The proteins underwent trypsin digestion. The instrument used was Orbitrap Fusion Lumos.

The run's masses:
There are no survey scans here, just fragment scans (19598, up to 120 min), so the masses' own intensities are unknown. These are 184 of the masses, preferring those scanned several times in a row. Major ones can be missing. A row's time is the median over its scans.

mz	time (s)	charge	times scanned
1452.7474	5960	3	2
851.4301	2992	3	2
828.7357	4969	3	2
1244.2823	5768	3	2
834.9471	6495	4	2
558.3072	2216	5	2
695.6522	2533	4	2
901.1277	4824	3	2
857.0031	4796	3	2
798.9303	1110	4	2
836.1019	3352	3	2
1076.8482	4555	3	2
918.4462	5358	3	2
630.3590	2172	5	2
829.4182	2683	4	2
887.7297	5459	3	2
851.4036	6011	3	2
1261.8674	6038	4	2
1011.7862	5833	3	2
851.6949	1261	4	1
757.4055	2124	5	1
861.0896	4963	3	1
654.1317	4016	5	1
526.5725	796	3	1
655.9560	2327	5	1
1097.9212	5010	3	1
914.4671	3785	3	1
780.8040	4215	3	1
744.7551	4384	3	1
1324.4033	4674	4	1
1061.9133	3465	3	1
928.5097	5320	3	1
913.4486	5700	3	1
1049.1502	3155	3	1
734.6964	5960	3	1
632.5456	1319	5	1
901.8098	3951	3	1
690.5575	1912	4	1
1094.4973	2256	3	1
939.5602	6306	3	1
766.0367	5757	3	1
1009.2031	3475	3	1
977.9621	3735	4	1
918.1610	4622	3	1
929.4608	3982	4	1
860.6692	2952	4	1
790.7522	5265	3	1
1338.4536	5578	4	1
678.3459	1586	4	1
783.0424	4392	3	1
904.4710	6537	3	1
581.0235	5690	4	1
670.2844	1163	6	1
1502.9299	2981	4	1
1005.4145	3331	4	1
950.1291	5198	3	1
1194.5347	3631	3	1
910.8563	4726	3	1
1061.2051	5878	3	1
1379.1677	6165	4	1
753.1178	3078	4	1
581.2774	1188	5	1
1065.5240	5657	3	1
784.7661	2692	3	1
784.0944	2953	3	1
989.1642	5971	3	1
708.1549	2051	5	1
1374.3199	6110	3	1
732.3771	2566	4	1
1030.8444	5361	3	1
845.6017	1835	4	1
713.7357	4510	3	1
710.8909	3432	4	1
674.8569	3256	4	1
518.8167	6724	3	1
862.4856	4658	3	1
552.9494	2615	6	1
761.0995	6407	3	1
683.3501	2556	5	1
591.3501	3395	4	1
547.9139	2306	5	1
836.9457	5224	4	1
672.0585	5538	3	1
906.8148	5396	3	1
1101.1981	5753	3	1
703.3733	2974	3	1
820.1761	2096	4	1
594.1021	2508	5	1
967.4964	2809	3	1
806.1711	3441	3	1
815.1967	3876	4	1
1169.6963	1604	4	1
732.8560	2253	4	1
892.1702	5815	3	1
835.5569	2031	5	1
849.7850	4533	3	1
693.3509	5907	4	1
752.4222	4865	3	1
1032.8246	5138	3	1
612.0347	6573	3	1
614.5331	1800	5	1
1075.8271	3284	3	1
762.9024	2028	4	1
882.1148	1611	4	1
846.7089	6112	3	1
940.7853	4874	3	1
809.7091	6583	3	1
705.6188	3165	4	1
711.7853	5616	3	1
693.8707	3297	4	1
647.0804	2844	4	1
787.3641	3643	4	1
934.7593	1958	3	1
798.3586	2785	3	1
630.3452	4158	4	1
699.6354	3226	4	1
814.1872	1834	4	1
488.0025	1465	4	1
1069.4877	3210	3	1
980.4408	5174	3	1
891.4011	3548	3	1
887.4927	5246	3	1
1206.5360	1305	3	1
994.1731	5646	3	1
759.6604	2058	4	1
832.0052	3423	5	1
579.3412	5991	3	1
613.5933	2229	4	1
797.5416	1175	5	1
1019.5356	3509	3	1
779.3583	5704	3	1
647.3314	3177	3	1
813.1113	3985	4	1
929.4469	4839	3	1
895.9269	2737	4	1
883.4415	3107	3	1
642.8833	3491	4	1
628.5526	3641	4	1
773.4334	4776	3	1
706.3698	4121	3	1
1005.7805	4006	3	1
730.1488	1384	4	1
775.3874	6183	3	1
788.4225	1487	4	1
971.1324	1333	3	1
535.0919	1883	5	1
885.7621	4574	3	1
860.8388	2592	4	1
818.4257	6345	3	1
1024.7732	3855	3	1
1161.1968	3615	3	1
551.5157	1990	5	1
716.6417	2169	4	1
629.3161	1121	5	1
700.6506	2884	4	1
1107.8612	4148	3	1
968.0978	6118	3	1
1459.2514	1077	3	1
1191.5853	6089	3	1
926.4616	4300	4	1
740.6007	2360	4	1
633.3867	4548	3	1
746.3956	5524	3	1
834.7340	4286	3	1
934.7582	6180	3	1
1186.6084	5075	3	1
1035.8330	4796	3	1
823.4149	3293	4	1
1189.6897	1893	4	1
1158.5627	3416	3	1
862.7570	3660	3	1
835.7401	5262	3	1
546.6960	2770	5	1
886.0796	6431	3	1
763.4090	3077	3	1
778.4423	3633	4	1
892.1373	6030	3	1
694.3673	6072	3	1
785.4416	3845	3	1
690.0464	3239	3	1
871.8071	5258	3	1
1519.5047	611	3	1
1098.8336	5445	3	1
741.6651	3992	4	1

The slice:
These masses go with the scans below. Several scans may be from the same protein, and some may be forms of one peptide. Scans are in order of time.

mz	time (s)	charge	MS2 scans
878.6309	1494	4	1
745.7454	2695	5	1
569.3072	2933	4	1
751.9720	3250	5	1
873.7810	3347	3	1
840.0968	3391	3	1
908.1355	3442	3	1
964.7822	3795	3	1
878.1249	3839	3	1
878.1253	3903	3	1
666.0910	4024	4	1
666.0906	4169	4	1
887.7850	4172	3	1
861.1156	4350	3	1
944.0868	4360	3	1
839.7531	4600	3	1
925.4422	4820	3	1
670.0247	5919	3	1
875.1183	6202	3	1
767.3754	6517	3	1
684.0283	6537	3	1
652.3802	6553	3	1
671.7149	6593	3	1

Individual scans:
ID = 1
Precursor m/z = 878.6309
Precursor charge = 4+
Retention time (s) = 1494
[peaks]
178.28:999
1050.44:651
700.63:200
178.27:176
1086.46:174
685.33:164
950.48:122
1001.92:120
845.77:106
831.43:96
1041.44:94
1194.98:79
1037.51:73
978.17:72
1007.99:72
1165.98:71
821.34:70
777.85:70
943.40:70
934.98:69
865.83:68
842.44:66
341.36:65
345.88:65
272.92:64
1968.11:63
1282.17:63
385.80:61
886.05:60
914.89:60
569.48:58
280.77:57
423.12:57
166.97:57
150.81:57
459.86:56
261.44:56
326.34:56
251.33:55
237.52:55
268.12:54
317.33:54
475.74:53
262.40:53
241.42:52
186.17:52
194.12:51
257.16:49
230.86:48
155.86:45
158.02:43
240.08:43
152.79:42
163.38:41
Identified fragments: b6 = 685.33, y20+++ = 700.63, y14++ = 777.85, y17++ = 914.89, b9 = 950.48, y19++ = 1001.92, b10 = 1037.51, y20-H2O++ = 1041.44, y20++ = 1050.44, y22++ = 1165.98
Possible peptides:
- SPVQC(cam)LPPASSGC(cam)APSSGGC(cam)GPSSEGGC(cam)FLNHHR [60%]

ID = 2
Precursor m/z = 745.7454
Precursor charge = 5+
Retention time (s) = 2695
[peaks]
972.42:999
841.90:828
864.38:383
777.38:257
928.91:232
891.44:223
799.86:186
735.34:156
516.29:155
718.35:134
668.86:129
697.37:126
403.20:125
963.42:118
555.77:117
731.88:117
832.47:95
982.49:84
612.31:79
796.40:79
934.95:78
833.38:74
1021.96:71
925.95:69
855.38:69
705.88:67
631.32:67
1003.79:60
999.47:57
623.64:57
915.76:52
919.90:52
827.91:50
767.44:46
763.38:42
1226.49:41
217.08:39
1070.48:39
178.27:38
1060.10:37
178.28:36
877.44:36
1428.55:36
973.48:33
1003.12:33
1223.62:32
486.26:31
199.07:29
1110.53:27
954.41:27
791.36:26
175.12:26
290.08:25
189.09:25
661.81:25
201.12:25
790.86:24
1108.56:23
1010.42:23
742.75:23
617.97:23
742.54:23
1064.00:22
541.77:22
Identified fragments: y1 = 175.12, internal SE-CO = 189.09, internal SE-H2O = 199.07, internal SE = 217.08, internal C(cam)E = 290.08, y3 = 403.20, y4 = 516.29, b10++ = 555.77, b11++ = 612.31, b17+++ = 623.64, y5 = 631.32, y11++ = 661.81, b12++ = 668.86, b13++ = 697.37, y6 = 718.35, y12++ = 735.34, b14++ = 777.38, y13-H2O++ = 790.86, y13-H2O++ isotope = 791.36, y13++ = 799.86, y7 = 833.38, b15++ = 841.90, y14-H2O++ = 855.38, y14++ = 864.38, b16++ = 891.44, b24+++ = 915.76, y15-H2O++ = 919.90, b17-H2O++ = 925.95, y15++ = 928.91, b17++ = 934.95, y8-NH3 = 963.42, y16++ = 972.42, b9 = 973.48, b18++ = 999.47, b26+++ = 1003.12, y17++ = 1021.96, b19++ = 1064.00, b28+++ = 1070.48, b10 = 1110.53, b11 = 1223.62
Possible peptides:
- KSALC(cam)GEQVHILGC(cam)EVSEEEFREGFDSDINNR [99%]

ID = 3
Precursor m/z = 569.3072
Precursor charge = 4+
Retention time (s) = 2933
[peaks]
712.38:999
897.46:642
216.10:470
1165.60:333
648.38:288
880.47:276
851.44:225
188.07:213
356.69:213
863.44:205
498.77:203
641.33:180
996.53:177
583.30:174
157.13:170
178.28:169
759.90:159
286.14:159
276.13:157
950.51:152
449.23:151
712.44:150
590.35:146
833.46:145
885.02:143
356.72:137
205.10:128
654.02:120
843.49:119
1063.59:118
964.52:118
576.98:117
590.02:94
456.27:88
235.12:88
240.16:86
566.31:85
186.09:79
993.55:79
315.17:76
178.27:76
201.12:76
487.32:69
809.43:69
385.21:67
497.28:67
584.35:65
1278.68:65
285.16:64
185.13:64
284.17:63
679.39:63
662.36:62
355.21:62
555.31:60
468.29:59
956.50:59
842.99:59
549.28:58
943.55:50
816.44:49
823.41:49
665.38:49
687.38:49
Identified fragments: b2 = 216.10, y2 = 284.17, b3 = 315.17, y3 = 355.21, y4 = 468.29, b5 = 549.28, y18+++ = 654.02, b6 = 662.36
Possible peptides:
- TNVPHIYAIGDIVGQPMLAHK [85%]

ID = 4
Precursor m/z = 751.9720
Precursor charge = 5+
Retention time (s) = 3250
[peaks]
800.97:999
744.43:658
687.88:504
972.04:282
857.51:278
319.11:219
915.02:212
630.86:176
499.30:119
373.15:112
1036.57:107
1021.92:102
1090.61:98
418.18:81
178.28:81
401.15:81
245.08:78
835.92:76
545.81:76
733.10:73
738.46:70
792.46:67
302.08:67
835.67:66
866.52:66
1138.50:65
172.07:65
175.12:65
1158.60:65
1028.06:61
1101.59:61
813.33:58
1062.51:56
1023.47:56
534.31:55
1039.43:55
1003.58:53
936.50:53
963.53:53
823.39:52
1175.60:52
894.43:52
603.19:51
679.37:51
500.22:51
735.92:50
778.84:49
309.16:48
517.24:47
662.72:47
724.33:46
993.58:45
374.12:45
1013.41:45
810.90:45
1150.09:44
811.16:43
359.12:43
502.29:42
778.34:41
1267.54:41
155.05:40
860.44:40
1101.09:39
Identified fragments: b2-NH3 = 155.05, b2 = 172.07, y1 = 175.12, internal ED = 245.08, b3-NH3 = 302.08, b3 = 319.11, internal END = 359.12, internal EDE = 374.12, b4-NH3 = 401.15, b4 = 418.18, b5-NH3 = 500.22, y8++ = 502.29, b5 = 517.24, y14+++ = 534.31, y9++ = 545.81, y11++ = 630.86, y12-NH3++ = 679.37, y12++ = 687.88, y13-NH3++ = 735.92, y6 = 738.46, y13++ = 744.43, b15++ = 778.34, b15++ isotope = 778.84, y14-NH3++ = 792.46, y14++ = 800.97, y15++ = 857.51, y7 = 866.52, y16++ = 915.02, y17-NH3++ = 963.53, y17++ = 972.04, y8 = 1003.58, b19-NH3++ = 1013.41, b19++ = 1021.92, y18-NH3++ = 1028.06, y18++ = 1036.57, y9 = 1090.61, y19++ = 1101.09, y19++ isotope = 1101.59, y20-NH3++ = 1150.09, y20++ = 1158.60
Possible peptides:
- GNM(ox)VVLVHDSGDAEDEENDILLNGLSHQSHLILR [99%]

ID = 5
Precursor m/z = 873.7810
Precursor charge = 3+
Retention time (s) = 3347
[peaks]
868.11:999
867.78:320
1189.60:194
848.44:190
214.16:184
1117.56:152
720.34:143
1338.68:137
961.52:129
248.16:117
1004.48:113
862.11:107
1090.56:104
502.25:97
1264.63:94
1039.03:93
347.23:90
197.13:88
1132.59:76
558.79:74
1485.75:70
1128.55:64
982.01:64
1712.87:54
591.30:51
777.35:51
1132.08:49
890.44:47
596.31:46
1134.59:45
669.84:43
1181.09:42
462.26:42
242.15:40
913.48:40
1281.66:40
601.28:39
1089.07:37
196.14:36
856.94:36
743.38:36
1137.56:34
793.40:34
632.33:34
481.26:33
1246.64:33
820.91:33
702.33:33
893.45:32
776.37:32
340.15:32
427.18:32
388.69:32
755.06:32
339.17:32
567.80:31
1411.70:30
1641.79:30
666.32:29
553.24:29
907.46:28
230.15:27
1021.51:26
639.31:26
Identified fragments: a2 = 214.16, y2-H2O = 230.15, b2 = 242.15, y2 = 248.16, b3-H2O = 339.17, b3-NH3 = 340.15, y3 = 347.23, b7-H2O++ = 388.69, b4-NH3 = 427.18, y4 = 462.26, y8++ = 481.26, b9-H2O++ = 502.25, b10-H2O++ = 558.79, b10++ = 567.80, y5 = 591.30, y10++ = 596.31, b11-H2O++ = 632.33, b6-H2O = 639.31, y11++ = 669.84, y6-H2O = 702.33, y6 = 720.34, y12++ = 743.38, y19+++ = 755.06, b7-H2O = 776.37, b7-NH3 = 777.35, y20+++ = 793.40, b14-H2O++ = 820.91, y7 = 848.44, y14++ = 856.94, p-H2O+++ = 867.78, p-NH3+++ = 868.11, b8-NH3 = 890.44, b8 = 907.46, y15++ = 913.48, y8 = 961.52, y16++ = 982.01, b9-NH3 = 1004.48, b9 = 1021.51, y17++ = 1039.03, y9 = 1090.56, b10-NH3 = 1117.56, b19-NH3++ = 1128.55, y19++ = 1132.08, y19++ isotope = 1132.59, b10 = 1134.59, y20-NH3++ = 1181.09, y20++ = 1189.60, b11-NH3 = 1264.63, b11 = 1281.66, y11 = 1338.68, b12-NH3 = 1411.70, y12 = 1485.75, b14-NH3 = 1641.79, y14 = 1712.87
Possible peptides:
- QIDSVNHINLFFTELKEEDVTK [99%]

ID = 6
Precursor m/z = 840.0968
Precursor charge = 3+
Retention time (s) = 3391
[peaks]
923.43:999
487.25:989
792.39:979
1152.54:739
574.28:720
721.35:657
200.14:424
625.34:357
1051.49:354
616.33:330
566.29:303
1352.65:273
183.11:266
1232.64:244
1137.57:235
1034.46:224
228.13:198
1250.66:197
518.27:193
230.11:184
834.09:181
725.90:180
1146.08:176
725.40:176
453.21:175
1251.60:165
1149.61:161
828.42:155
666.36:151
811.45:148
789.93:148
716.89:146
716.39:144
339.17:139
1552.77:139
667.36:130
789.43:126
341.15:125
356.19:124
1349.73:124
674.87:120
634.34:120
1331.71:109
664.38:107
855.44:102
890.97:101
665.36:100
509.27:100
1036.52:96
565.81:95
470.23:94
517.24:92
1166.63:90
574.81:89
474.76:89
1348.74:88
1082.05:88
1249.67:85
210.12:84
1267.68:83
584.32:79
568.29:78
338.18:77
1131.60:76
Identified fragments: a2 = 200.14, b2-H2O = 210.12, b2 = 228.13, internal TQ = 230.11, b3-H2O = 338.18, b3-NH3 = 339.17, internal PNE = 341.15, b3 = 356.19, b4-NH3 = 453.21, y4-NH3 = 470.23, b8-H2O++ = 474.76, y4 = 487.25, y9-H2O++ = 517.24, b9-H2O++ = 518.27, b5-NH3 = 566.29, y5 = 574.28, b10-H2O++ = 574.81, b11-H2O++ = 625.34, b11++ = 634.34, b6-H2O = 664.38, b6-NH3 = 665.36, b12-H2O++ = 674.87, y6 = 721.35, b13-H2O++ = 725.40, b13-NH3++ = 725.90, b14-H2O++ = 789.43, b14-H2O++ isotope = 789.93, y7 = 792.39, b7-H2O = 811.45, p-H2O+++ = 834.09, b15-NH3++ = 855.44, y8 = 923.43, y9-NH3 = 1034.46, b9-NH3 = 1036.52, y9 = 1051.49, y19++ = 1082.05, y20-NH3++ = 1137.57, y20++ = 1146.08, b10-NH3 = 1149.61, y10 = 1152.54, b10 = 1166.63, b11-H2O = 1249.67, b11-NH3 = 1250.66, y11 = 1251.60, b11 = 1267.68, b12-H2O = 1348.74, b12-NH3 = 1349.73, y12 = 1352.65, y14 = 1552.77
Possible peptides:
- QVQNLVFHSLTVTQMAFSPNEK [99%]

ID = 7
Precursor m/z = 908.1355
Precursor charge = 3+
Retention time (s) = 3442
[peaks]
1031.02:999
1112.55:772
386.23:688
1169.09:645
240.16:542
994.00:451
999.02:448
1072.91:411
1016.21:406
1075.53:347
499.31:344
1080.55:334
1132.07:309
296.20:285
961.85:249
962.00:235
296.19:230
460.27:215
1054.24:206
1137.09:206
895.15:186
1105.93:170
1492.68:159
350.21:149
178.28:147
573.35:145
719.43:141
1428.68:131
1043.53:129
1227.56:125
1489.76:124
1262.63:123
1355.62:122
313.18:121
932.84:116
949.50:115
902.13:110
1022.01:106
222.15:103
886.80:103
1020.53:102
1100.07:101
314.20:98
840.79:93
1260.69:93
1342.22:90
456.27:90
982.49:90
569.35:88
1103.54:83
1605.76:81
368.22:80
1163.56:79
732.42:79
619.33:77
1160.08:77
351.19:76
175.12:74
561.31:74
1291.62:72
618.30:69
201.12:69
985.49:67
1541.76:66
Identified fragments: none made
Possible peptides: no reliable match

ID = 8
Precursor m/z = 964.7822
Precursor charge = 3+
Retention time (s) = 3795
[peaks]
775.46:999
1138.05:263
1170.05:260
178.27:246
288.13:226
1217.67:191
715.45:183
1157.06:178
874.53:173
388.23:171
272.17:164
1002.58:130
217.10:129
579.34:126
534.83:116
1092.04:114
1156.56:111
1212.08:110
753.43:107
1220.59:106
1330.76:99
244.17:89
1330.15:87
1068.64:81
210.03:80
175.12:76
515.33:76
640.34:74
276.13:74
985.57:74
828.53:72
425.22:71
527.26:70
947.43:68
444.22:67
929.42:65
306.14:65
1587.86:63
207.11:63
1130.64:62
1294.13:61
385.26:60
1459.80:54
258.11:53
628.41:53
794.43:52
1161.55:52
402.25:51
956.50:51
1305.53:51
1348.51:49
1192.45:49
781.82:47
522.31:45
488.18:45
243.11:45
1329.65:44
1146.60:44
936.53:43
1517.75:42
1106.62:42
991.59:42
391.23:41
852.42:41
Identified fragments: y4++ = 207.11, y2 = 243.11, y5 = 527.26, y6 = 640.34, y7 = 753.43
Possible peptides:
- GNMVVLVHDSGDAEDEENDILLNGLSH [60%]

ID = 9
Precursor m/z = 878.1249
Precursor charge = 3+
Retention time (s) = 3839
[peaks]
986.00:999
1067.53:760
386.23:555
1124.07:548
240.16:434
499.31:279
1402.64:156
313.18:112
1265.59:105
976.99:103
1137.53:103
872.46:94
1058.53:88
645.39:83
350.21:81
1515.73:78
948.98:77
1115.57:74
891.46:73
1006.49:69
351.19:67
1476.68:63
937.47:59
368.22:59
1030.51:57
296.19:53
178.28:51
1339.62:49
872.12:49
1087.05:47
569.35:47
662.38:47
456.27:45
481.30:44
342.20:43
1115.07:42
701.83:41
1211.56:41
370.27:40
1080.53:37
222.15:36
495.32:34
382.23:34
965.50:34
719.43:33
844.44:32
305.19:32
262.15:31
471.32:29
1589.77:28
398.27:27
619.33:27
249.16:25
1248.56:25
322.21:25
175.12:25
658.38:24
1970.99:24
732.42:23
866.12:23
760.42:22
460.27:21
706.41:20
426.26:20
Identified fragments: none made
Possible peptides: unidentified

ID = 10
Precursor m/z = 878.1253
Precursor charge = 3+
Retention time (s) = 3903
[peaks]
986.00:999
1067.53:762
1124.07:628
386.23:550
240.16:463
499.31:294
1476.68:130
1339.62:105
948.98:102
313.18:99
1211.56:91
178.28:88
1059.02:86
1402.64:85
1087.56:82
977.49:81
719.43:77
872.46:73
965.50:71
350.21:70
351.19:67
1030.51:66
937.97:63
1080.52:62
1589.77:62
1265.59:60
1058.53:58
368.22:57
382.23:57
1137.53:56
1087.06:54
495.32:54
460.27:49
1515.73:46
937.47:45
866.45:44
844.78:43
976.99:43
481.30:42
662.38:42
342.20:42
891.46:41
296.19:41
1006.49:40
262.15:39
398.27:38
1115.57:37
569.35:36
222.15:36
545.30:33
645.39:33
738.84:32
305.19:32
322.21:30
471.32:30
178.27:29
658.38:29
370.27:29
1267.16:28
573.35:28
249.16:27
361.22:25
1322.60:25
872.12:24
Identified fragments: none made
Possible peptides: unknown

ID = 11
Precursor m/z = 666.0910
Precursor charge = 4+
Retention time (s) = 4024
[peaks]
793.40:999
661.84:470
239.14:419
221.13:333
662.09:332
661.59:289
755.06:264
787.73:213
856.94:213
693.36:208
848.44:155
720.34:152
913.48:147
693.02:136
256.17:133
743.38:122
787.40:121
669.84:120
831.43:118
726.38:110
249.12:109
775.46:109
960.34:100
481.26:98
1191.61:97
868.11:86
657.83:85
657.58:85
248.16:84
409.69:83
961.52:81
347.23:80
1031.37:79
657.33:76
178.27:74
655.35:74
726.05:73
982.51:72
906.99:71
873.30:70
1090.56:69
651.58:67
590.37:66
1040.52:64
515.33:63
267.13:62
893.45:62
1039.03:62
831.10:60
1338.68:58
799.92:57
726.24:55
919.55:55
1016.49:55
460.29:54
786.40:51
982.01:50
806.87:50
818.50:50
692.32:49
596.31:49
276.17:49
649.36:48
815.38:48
Against scan 5, this peptide measures about 42.01 Da heavier. The peaks in common include scan 5's y11++, y12++, y14++, y15++, y16++, y17++, y19+++ and y20+++.
Identified fragments: internal FT-CO = 221.13, y2 = 248.16, internal FT = 249.12, a2 = 256.17, b2-NH3 = 267.13, y3 = 347.23, b7-H2O++ = 409.69, y8++ = 481.26, y10++ = 596.31, p-H2O++++ = 661.59, p-NH3++++ = 661.84, p-NH3++++ isotope = 662.09, y11++ = 669.84, y17+++ = 693.02, y17+++ isotope = 693.36, y6 = 720.34, y18+++ = 726.05, y18+++ isotope = 726.38, y12++ = 743.38, y19+++ = 755.06, b13++ = 786.40, y20+++ = 793.40, y13++ = 799.92, y21+++ = 831.10, y21+++ isotope = 831.43, y7 = 848.44, y14++ = 856.94, y15++ = 913.48, y8 = 961.52, y16++ = 982.01, y16++ isotope = 982.51, y17++ = 1039.03, y9 = 1090.56, y10 = 1191.61, y11 = 1338.68
Possible peptides:
- (ac)-QIDSVNHINLFFTELKEEDVTK [85%]

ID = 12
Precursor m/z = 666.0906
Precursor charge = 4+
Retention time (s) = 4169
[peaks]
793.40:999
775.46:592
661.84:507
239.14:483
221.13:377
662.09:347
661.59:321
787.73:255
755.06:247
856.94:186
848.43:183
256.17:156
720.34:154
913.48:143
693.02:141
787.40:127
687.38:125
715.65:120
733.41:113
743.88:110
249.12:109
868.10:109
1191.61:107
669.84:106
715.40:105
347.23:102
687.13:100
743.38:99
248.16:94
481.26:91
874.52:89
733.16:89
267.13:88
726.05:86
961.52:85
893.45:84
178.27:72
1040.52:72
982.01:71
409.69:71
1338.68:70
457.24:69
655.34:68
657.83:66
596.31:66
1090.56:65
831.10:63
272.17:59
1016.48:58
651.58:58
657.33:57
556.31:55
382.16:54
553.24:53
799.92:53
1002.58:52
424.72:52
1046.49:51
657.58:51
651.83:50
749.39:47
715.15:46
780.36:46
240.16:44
Same precursor as scan 11, but 2 min later. The peaks in common include that scan's y14++, y15++, y16++, y17+++, y18+++, y19+++, y20+++ and y21+++.
Identified fragments: internal FT-CO = 221.13, y2 = 248.16, internal FT = 249.12, a2 = 256.17, b2-NH3 = 267.13, y3 = 347.23, b3-NH3 = 382.16, b7-H2O++ = 409.69, y7++ = 424.72, y8++ = 481.26, y10++ = 596.31, p-H2O++++ = 661.59, p-NH3++++ = 661.84, p-NH3++++ isotope = 662.09, y11++ = 669.84, y17+++ = 693.02, y6 = 720.34, y18+++ = 726.05, y12++ = 743.38, y12++ isotope = 743.88, y19+++ = 755.06, y20+++ = 793.40, y13++ = 799.92, y21+++ = 831.10, y7 = 848.43, y14++ = 856.94, y15++ = 913.48, y8 = 961.52, y16++ = 982.01, b9-NH3 = 1046.49, y9 = 1090.56, y10 = 1191.61, y11 = 1338.68
Possible peptides:
- (ac)-QIDSVNHINLFFTELKEEDVTK [70%]

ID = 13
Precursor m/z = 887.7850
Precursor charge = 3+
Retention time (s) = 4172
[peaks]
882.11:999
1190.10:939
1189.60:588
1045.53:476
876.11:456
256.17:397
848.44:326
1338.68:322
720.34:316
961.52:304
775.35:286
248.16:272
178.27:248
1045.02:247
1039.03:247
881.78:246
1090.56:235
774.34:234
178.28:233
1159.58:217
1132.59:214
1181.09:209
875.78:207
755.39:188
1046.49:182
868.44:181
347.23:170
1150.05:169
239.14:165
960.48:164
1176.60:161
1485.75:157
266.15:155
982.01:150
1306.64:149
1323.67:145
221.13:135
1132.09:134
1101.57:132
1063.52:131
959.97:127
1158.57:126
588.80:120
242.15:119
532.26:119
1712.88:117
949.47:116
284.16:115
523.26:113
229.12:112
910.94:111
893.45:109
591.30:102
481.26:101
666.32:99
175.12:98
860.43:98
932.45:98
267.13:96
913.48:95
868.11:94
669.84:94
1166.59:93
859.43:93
Identified fragments: none made
Possible peptides: unknown

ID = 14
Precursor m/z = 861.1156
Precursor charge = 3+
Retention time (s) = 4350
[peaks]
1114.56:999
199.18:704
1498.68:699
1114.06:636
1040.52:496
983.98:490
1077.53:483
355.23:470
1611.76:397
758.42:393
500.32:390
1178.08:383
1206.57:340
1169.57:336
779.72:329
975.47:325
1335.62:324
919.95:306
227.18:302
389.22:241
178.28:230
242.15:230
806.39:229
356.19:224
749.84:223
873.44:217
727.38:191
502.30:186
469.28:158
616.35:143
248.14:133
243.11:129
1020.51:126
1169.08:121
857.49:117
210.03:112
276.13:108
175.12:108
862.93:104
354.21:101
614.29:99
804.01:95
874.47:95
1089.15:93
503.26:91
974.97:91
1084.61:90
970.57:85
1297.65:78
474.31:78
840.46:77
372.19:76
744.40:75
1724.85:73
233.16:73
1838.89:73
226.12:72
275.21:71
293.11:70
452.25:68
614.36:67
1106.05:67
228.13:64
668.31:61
Identified fragments: a2 = 199.18, internal PQ = 226.12, b2 = 227.18, internal NI = 228.13, y4-NH3++ = 242.15, internal QN = 243.11, internal QF-CO = 248.14, y2 = 275.21, internal QF = 276.13, internal YE = 293.11, internal PQK = 354.21, b3 = 355.23, internal IQN = 356.19, internal LQF = 389.22, internal IQNI = 469.28, a4 = 474.31, y4 = 500.32, b4 = 502.30, internal FIQN = 503.26, y5 = 614.36, y12++ = 668.31, y13++ = 749.84, y7 = 758.42, y14++ = 806.39, b7-NH3 = 840.46, b7 = 857.49, y15++ = 862.93, y8 = 873.44, y16++ = 919.95, b8 = 970.57, y17-H2O++ = 974.97, y17-NH3++ = 975.47, y17++ = 983.98, y9 = 1020.51, y18++ = 1040.52, y10 = 1077.53, y19++ = 1114.06, y19++ isotope = 1114.56, y20-H2O++ = 1169.08, y20-NH3++ = 1169.57, y20++ = 1178.08, y11 = 1206.57, y12 = 1335.62, y13 = 1498.68, y14 = 1611.76, y15 = 1724.85, y16 = 1838.89
Possible peptides:
- LLQFIQNIIYEEGFDGSNPQKK [99%]

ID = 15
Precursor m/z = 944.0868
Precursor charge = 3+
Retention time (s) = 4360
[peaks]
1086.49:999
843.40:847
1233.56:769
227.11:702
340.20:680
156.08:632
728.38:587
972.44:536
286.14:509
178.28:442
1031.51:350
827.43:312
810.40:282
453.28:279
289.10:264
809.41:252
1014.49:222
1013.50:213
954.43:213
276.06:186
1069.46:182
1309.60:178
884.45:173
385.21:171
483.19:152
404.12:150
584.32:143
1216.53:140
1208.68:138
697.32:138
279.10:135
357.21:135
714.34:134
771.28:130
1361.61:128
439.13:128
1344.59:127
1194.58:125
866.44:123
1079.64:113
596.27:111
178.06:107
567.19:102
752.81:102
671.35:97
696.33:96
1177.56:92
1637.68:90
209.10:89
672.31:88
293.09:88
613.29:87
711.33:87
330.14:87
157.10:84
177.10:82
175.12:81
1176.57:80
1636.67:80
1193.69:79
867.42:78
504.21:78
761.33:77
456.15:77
Identified fragments: y1 = 156.08, b2 = 157.10, y2-H2O = 209.10, y2 = 227.11, internal DC(cam) = 276.06, internal YD = 279.10, b3 = 286.14, internal C(cam)Q = 289.10, internal GGNT = 330.14, y3 = 340.20, a4 = 357.21, b4 = 385.21, internal DC(cam)Q = 404.12, internal YDC(cam) = 439.13, y4 = 453.28, internal GFYD = 483.19, internal YDC(cam)Q = 567.19, y5 = 584.32, b7-NH3 = 596.27, b7 = 613.29, y6 = 671.35, y12-H2O++ = 672.31, b8-H2O = 696.33, b8-NH3 = 697.32, b8 = 714.34, y7 = 728.38, y13-NH3++ = 752.81, y13++ = 761.33, b9-H2O = 809.41, b9-NH3 = 810.40, b9 = 827.43, y8 = 843.40, b10-H2O = 866.44, b10-NH3 = 867.42, b10 = 884.45, y9-H2O = 954.43, y9 = 972.44, b11-H2O = 1013.50, b11-NH3 = 1014.49, b11 = 1031.51, y10-NH3 = 1069.46, y10 = 1086.49, b12-H2O = 1176.57, b12-NH3 = 1177.56, b12 = 1194.58, y11-NH3 = 1216.53, y11 = 1233.56, b13 = 1309.60, y12-NH3 = 1344.59, y12 = 1361.61, y14 = 1636.67, y14 isotope = 1637.68
Possible peptides:
- VGEVGGNTLGFYDC(cam)QFNEDGSMIIAH [99%]

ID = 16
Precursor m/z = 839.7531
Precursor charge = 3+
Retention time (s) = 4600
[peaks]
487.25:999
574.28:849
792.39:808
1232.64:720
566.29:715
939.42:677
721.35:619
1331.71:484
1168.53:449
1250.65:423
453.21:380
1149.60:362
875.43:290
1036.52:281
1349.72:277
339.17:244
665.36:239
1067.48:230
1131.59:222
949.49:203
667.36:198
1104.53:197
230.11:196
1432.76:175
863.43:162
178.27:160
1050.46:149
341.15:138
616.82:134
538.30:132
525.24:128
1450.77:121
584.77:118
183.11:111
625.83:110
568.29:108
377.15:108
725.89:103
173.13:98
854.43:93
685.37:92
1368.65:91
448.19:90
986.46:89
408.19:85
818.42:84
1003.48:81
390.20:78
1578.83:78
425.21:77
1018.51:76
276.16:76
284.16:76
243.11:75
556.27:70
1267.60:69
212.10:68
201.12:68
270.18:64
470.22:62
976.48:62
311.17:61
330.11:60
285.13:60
Relative to scan 6, the neutral mass is about 1.03 Da lighter. Recurring here: that scan's y4, y5, y6 and y7.
Identified fragments: internal SL-CO = 173.13, a2 = 183.11, internal SL = 201.12, internal PN = 212.10, internal TQ = 230.11, internal QN = 243.11, y2 = 276.16, internal FH = 285.13, a3 = 311.17, b3 = 339.17, internal PNE = 341.15, internal TQM(ox) = 377.15, y3 = 390.20, a4 = 425.21, internal TQM(ox)A = 448.19, b4 = 453.21, y4 = 487.25, y9-H2O++ = 525.24, a5 = 538.30, y5-H2O = 556.27, b5 = 566.29, y5 = 574.28, y10++ = 584.77, b11-H2O++ = 616.82, b11++ = 625.83, b6 = 665.36, y6 = 721.35, b13++ = 725.89, y7 = 792.39, p-CH4SO+++ = 818.42, b15-H2O++ = 854.43, b15++ = 863.43, y8-CH4SO = 875.43, y8 = 939.42, b8 = 949.49, y17++ = 976.48, y9-CH4SO = 1003.48, b9-H2O = 1018.51, b9 = 1036.52, y9-NH3 = 1050.46, y9 = 1067.48, y10-CH4SO = 1104.53, b10-H2O = 1131.59, b10 = 1149.60, y10 = 1168.53, b11-H2O = 1232.64, b11 = 1250.65, y11 = 1267.60, b12-H2O = 1331.71, b12 = 1349.72, y12 = 1368.65, b13-H2O = 1432.76, b13 = 1450.77, b14 = 1578.83
Possible peptides:
- (pyro)-QVQNLVFHSLTVTQM(ox)AFSPNEK [99%]

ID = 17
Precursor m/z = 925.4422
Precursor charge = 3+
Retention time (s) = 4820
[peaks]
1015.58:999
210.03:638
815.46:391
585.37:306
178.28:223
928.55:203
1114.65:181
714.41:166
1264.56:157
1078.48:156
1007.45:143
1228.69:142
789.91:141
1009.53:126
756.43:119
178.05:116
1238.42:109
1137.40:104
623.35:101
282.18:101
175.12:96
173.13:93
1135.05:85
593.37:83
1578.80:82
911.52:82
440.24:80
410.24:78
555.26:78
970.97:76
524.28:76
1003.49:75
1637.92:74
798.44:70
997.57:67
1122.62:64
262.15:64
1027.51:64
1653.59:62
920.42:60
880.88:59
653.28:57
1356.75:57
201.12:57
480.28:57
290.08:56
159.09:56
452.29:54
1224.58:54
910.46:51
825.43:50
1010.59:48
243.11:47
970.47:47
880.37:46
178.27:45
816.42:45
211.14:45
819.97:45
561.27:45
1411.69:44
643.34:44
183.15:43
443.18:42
Identified fragments: imm(W) = 159.09, y1 = 175.12, b5 = 452.29, b9 = 910.46, y7 = 920.42, y8 = 1007.45, b10 = 1009.53, y9 = 1078.48, b11 = 1122.62, y10 = 1264.56, b13 = 1411.69
Possible peptides:
- PAALVENSQVIC(cam)EVWASNLEEEMR [90%]

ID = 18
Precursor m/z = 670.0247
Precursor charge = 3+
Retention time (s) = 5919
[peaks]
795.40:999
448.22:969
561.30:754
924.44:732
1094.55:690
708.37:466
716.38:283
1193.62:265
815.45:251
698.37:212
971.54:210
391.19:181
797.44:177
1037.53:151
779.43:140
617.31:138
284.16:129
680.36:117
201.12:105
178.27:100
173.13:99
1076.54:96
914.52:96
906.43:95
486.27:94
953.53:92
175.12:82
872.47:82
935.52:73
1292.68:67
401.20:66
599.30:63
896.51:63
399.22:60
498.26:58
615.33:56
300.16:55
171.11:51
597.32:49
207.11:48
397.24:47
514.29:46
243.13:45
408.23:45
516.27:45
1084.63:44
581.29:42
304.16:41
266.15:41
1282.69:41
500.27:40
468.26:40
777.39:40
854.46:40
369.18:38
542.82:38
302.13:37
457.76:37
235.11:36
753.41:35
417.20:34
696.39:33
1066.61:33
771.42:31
Identified fragments: internal GL = 171.11, a2 = 173.13, y1 = 175.12, b2 = 201.12, internal SF-CO = 207.11, internal SF = 235.11, internal LE = 243.13, b3-H2O = 284.16, internal GLE = 300.16, internal SDV = 302.13, y2 = 304.16, y3 = 391.19, b4-H2O = 397.24, internal VGLE = 399.22, internal SDVV = 401.20, internal TLSD = 417.20, y4 = 448.22, y5 = 561.30, b6-H2O = 599.30, b6 = 617.31, b7-H2O = 698.37, y6 = 708.37, b7 = 716.38, y7-H2O = 777.39, y7 = 795.40, b8-H2O = 797.44, b8 = 815.45, b9-H2O = 896.51, y8-H2O = 906.43, b9 = 914.52, y8 = 924.44, b10-H2O = 953.53, b10 = 971.54, y9 = 1037.53, b11-H2O = 1066.61, y10-H2O = 1076.54, b11 = 1084.63, y10 = 1094.55, y11 = 1193.62, b13-H2O = 1282.69, y12 = 1292.68
Possible peptides:
- VTTLSDVVVGLESFIGSER [99%]

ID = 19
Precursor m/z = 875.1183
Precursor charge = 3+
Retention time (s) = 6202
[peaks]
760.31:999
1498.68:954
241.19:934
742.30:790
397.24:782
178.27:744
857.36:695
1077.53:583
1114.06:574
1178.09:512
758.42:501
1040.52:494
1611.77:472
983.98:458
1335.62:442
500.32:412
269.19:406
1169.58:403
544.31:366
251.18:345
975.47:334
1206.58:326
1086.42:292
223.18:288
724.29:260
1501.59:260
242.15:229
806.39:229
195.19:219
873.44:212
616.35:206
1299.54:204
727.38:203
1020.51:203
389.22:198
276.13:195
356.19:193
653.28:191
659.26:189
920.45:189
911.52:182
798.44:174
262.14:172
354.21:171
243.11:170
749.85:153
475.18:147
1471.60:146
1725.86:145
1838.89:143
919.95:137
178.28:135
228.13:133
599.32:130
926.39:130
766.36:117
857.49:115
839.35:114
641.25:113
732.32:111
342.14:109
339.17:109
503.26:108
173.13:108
Against scan 14, this peptide measures about 42.01 Da heavier. The peaks in common include scan 14's y14, y14++, y16, y16++, y17++, y18++, y19++ and y20++. Moved by the same mass: scan 14's b2 to 269.19, b3 to 397.24, b4 to 544.31.
Identified fragments: internal NI = 228.13, a2 = 241.19, y4-NH3++ = 242.15, internal QN = 243.11, b2-H2O = 251.18, b2 = 269.19, internal QF = 276.13, internal PQK = 354.21, internal IQN = 356.19, internal LQF = 389.22, b3 = 397.24, y4 = 500.32, internal FIQN = 503.26, b4 = 544.31, y13++ = 749.85, y7 = 758.42, y14++ = 806.39, y8 = 873.44, y16++ = 919.95, y16++ isotope = 920.45, y17-NH3++ = 975.47, y17++ = 983.98, y9 = 1020.51, y18++ = 1040.52, y10 = 1077.53, y19++ = 1114.06, y20-NH3++ = 1169.58, y20++ = 1178.09, y11 = 1206.58, y12 = 1335.62, y13 = 1498.68, y14 = 1611.77, y16 = 1838.89
Possible peptides:
- (ac)-LLQFIQNIIYEEGFDGSNPQKK [60%]

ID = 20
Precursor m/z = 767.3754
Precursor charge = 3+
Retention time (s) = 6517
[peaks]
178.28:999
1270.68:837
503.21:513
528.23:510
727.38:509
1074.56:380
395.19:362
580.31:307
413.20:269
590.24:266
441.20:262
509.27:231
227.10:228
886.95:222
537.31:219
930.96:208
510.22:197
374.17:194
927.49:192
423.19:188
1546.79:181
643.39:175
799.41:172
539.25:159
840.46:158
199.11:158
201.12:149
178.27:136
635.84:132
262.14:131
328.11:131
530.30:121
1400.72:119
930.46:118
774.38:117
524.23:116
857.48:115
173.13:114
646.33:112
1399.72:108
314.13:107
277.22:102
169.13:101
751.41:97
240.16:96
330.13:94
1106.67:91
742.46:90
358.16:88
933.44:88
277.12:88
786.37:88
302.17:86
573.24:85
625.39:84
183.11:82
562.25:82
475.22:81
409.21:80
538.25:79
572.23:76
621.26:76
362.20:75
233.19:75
Identified fragments: internal TIS = 302.17, internal SPE = 314.13, b3 = 328.11, y3 = 362.20, internal PEF = 374.17, a4 = 413.20, b4-H2O = 423.19, b4 = 441.20, internal PEFE = 503.21, y4 = 509.27, b5-H2O = 510.22, b5 = 528.23, y5 = 580.31, y11++ = 635.84, y6 = 727.38, y7 = 840.46, y15++ = 886.95, y8 = 927.49, y16++ = 930.46, y16++ isotope = 930.96, y9 = 1074.56, y11 = 1270.68, y12 = 1399.72, y12 isotope = 1400.72, y13 = 1546.79
Possible peptides:
- (pyro)-QDTISPEFEPVFSLFAFTNK [99%]

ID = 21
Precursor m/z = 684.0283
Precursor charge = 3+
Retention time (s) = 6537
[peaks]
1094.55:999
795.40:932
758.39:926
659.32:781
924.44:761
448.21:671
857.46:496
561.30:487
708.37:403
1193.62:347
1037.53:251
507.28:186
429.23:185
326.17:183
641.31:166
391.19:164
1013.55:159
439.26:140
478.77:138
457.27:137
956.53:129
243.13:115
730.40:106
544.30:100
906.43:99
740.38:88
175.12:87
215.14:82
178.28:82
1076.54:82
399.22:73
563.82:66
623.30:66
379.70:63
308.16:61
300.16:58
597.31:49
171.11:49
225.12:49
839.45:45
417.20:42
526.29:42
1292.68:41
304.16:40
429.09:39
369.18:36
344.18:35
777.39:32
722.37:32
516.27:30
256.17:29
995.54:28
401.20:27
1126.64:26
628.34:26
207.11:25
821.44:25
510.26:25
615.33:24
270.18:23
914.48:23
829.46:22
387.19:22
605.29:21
Against scan 18, this peptide measures about 42.01 Da heavier. The peaks in common include scan 18's y5, y6, y7, y8, y9, y10, y11 and y12. Shifted by that mass: that scan's b2 to 243.13, b6 to 659.32, b7 to 758.39, b8 to 857.46, b9 to 956.53.
Identified fragments: internal GL = 171.11, y1 = 175.12, a2 = 215.14, b2-H2O = 225.12, b2 = 243.13, internal VVG = 256.17, internal VGL = 270.18, internal GLE = 300.16, y2 = 304.16, b3-H2O = 326.17, b3 = 344.18, internal GLES = 387.19, y3 = 391.19, internal VGLE = 399.22, internal SDVV = 401.20, internal TLSD = 417.20, b4-H2O = 439.26, y4 = 448.21, b4 = 457.27, y9-H2O++ = 510.26, b5-H2O = 526.29, b5 = 544.30, y5 = 561.30, y11++ = 597.31, b6-H2O = 641.31, b6 = 659.32, y6 = 708.37, a7 = 730.40, b7-H2O = 740.38, b7 = 758.39, y7-H2O = 777.39, y7 = 795.40, a8 = 829.46, b8-H2O = 839.45, b8 = 857.46, y8-H2O = 906.43, y8 = 924.44, b9 = 956.53, b10-H2O = 995.54, b10 = 1013.55, y9 = 1037.53, y10-H2O = 1076.54, y10 = 1094.55, b11 = 1126.64, y11 = 1193.62, y12 = 1292.68
Possible peptides:
- (ac)-VTTLSDVVVGLESFIGSER [55%]

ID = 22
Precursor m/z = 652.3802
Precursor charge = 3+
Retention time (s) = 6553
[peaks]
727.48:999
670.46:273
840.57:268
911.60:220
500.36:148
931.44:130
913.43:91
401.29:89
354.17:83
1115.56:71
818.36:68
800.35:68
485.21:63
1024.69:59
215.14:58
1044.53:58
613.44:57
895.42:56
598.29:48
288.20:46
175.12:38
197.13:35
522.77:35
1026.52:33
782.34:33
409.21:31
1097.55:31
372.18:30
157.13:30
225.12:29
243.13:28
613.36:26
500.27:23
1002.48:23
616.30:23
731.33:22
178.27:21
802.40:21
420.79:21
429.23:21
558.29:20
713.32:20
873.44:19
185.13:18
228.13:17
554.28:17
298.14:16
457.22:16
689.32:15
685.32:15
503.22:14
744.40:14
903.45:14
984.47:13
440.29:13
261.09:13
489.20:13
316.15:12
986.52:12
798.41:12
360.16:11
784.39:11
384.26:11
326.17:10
Identified fragments: internal LA-CO = 157.13, y1 = 175.12, internal LA = 185.13, a2 = 215.14, b2-H2O = 225.12, internal LGG = 228.13, b2 = 243.13, internal EM = 261.09, y2 = 288.20, internal LDS-H2O = 298.14, internal LDS = 316.15, b3-H2O = 354.17, internal MLD = 360.16, b3 = 372.18, y3-NH3 = 384.26, y3 = 401.29, y8++ = 420.79, internal LDSL = 429.23, b4-H2O = 485.21, internal EMLD = 489.20, y4 = 500.36, b4 = 503.22, b5-H2O = 598.29, y5 = 613.44, b5 = 616.30, y6 = 670.46, b6-H2O = 713.32, y7 = 727.48, b6 = 731.33, b7-H2O = 800.35, b7 = 818.36, y8 = 840.57, a8 = 903.45, y9 = 911.60, b8-H2O = 913.43, b8 = 931.44, y10 = 1024.69, b9-H2O = 1026.52, b9 = 1044.53, b10-H2O = 1097.55, b10 = 1115.56
Possible peptides:
- ELEMLDSLLALGGLVLLR [99%]

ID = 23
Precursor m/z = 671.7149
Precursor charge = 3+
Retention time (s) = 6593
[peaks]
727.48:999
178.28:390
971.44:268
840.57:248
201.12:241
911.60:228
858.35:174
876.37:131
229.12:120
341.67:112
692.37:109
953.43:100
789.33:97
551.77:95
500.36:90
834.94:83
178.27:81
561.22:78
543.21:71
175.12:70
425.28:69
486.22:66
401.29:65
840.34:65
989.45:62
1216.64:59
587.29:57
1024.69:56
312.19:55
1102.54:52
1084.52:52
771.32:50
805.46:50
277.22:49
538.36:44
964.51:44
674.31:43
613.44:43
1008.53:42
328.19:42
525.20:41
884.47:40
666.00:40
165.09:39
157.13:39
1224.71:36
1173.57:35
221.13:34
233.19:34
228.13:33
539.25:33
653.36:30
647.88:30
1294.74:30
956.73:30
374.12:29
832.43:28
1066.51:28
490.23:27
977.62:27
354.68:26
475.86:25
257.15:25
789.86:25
Relative to scan 22, the neutral mass is about 58.00 Da heavier. The peaks in common include that scan's y1, y3, y4, y5, y7, y8, y9 and y10. Shifted by that mass: that scan's b4 to 561.22, b5 to 674.31, b6 to 789.33, b7 to 876.37, b8 to 989.45.
Identified fragments: y1 = 175.12, internal SL = 201.12, internal LGG = 228.13, internal LD = 229.12, a2 = 257.15, y3 = 401.29, y4 = 500.36, b4-H2O = 543.21, b4 = 561.22, y5 = 613.44, b5 = 674.31, y7 = 727.48, b6-H2O = 771.32, b6 = 789.33, y8 = 840.57, b7-H2O = 858.35, b7 = 876.37, y9 = 911.60, b8-H2O = 971.44, b8 = 989.45, y10 = 1024.69, b9-H2O = 1084.52, b9 = 1102.54, b10 = 1173.57
Possible peptides:
- (ac)-ELEM(ox)LDSLLALGGLVLLR [75%]

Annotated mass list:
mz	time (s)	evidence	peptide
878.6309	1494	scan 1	SPVQC(cam)LPPASSGC(cam)APSSGGC(cam)GPSSEGGC(cam)FLNHHR (uncertain)
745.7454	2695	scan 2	KSALC(cam)GEQVHILGC(cam)EVSEEEFREGFDSDINNR
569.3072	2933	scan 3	TNVPHIYAIGDIVGQPMLAHK
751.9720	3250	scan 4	GNM(ox)VVLVHDSGDAEDEENDILLNGLSHQSHLILR
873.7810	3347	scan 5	QIDSVNHINLFFTELKEEDVTK
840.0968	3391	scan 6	QVQNLVFHSLTVTQMAFSPNEK
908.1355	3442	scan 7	unknown
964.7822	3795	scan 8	GNMVVLVHDSGDAEDEENDILLNGLSH (uncertain)
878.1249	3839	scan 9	unknown
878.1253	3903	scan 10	unknown
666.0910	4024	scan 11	(ac)-QIDSVNHINLFFTELKEEDVTK
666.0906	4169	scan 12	(ac)-QIDSVNHINLFFTELKEEDVTK (uncertain)
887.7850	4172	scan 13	unknown
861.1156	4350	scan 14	LLQFIQNIIYEEGFDGSNPQKK
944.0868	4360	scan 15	VGEVGGNTLGFYDC(cam)QFNEDGSMIIAH
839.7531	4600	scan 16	(pyro)-QVQNLVFHSLTVTQM(ox)AFSPNEK
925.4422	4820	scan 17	PAALVENSQVIC(cam)EVWASNLEEEMR
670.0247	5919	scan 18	VTTLSDVVVGLESFIGSER
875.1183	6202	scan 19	(ac)-LLQFIQNIIYEEGFDGSNPQKK (uncertain)
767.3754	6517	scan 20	(pyro)-QDTISPEFEPVFSLFAFTNK
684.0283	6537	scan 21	(ac)-VTTLSDVVVGLESFIGSER (uncertain)
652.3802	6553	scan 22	ELEMLDSLLALGGLVLLR
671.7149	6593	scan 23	(ac)-ELEM(ox)LDSLLALGGLVLLR (uncertain)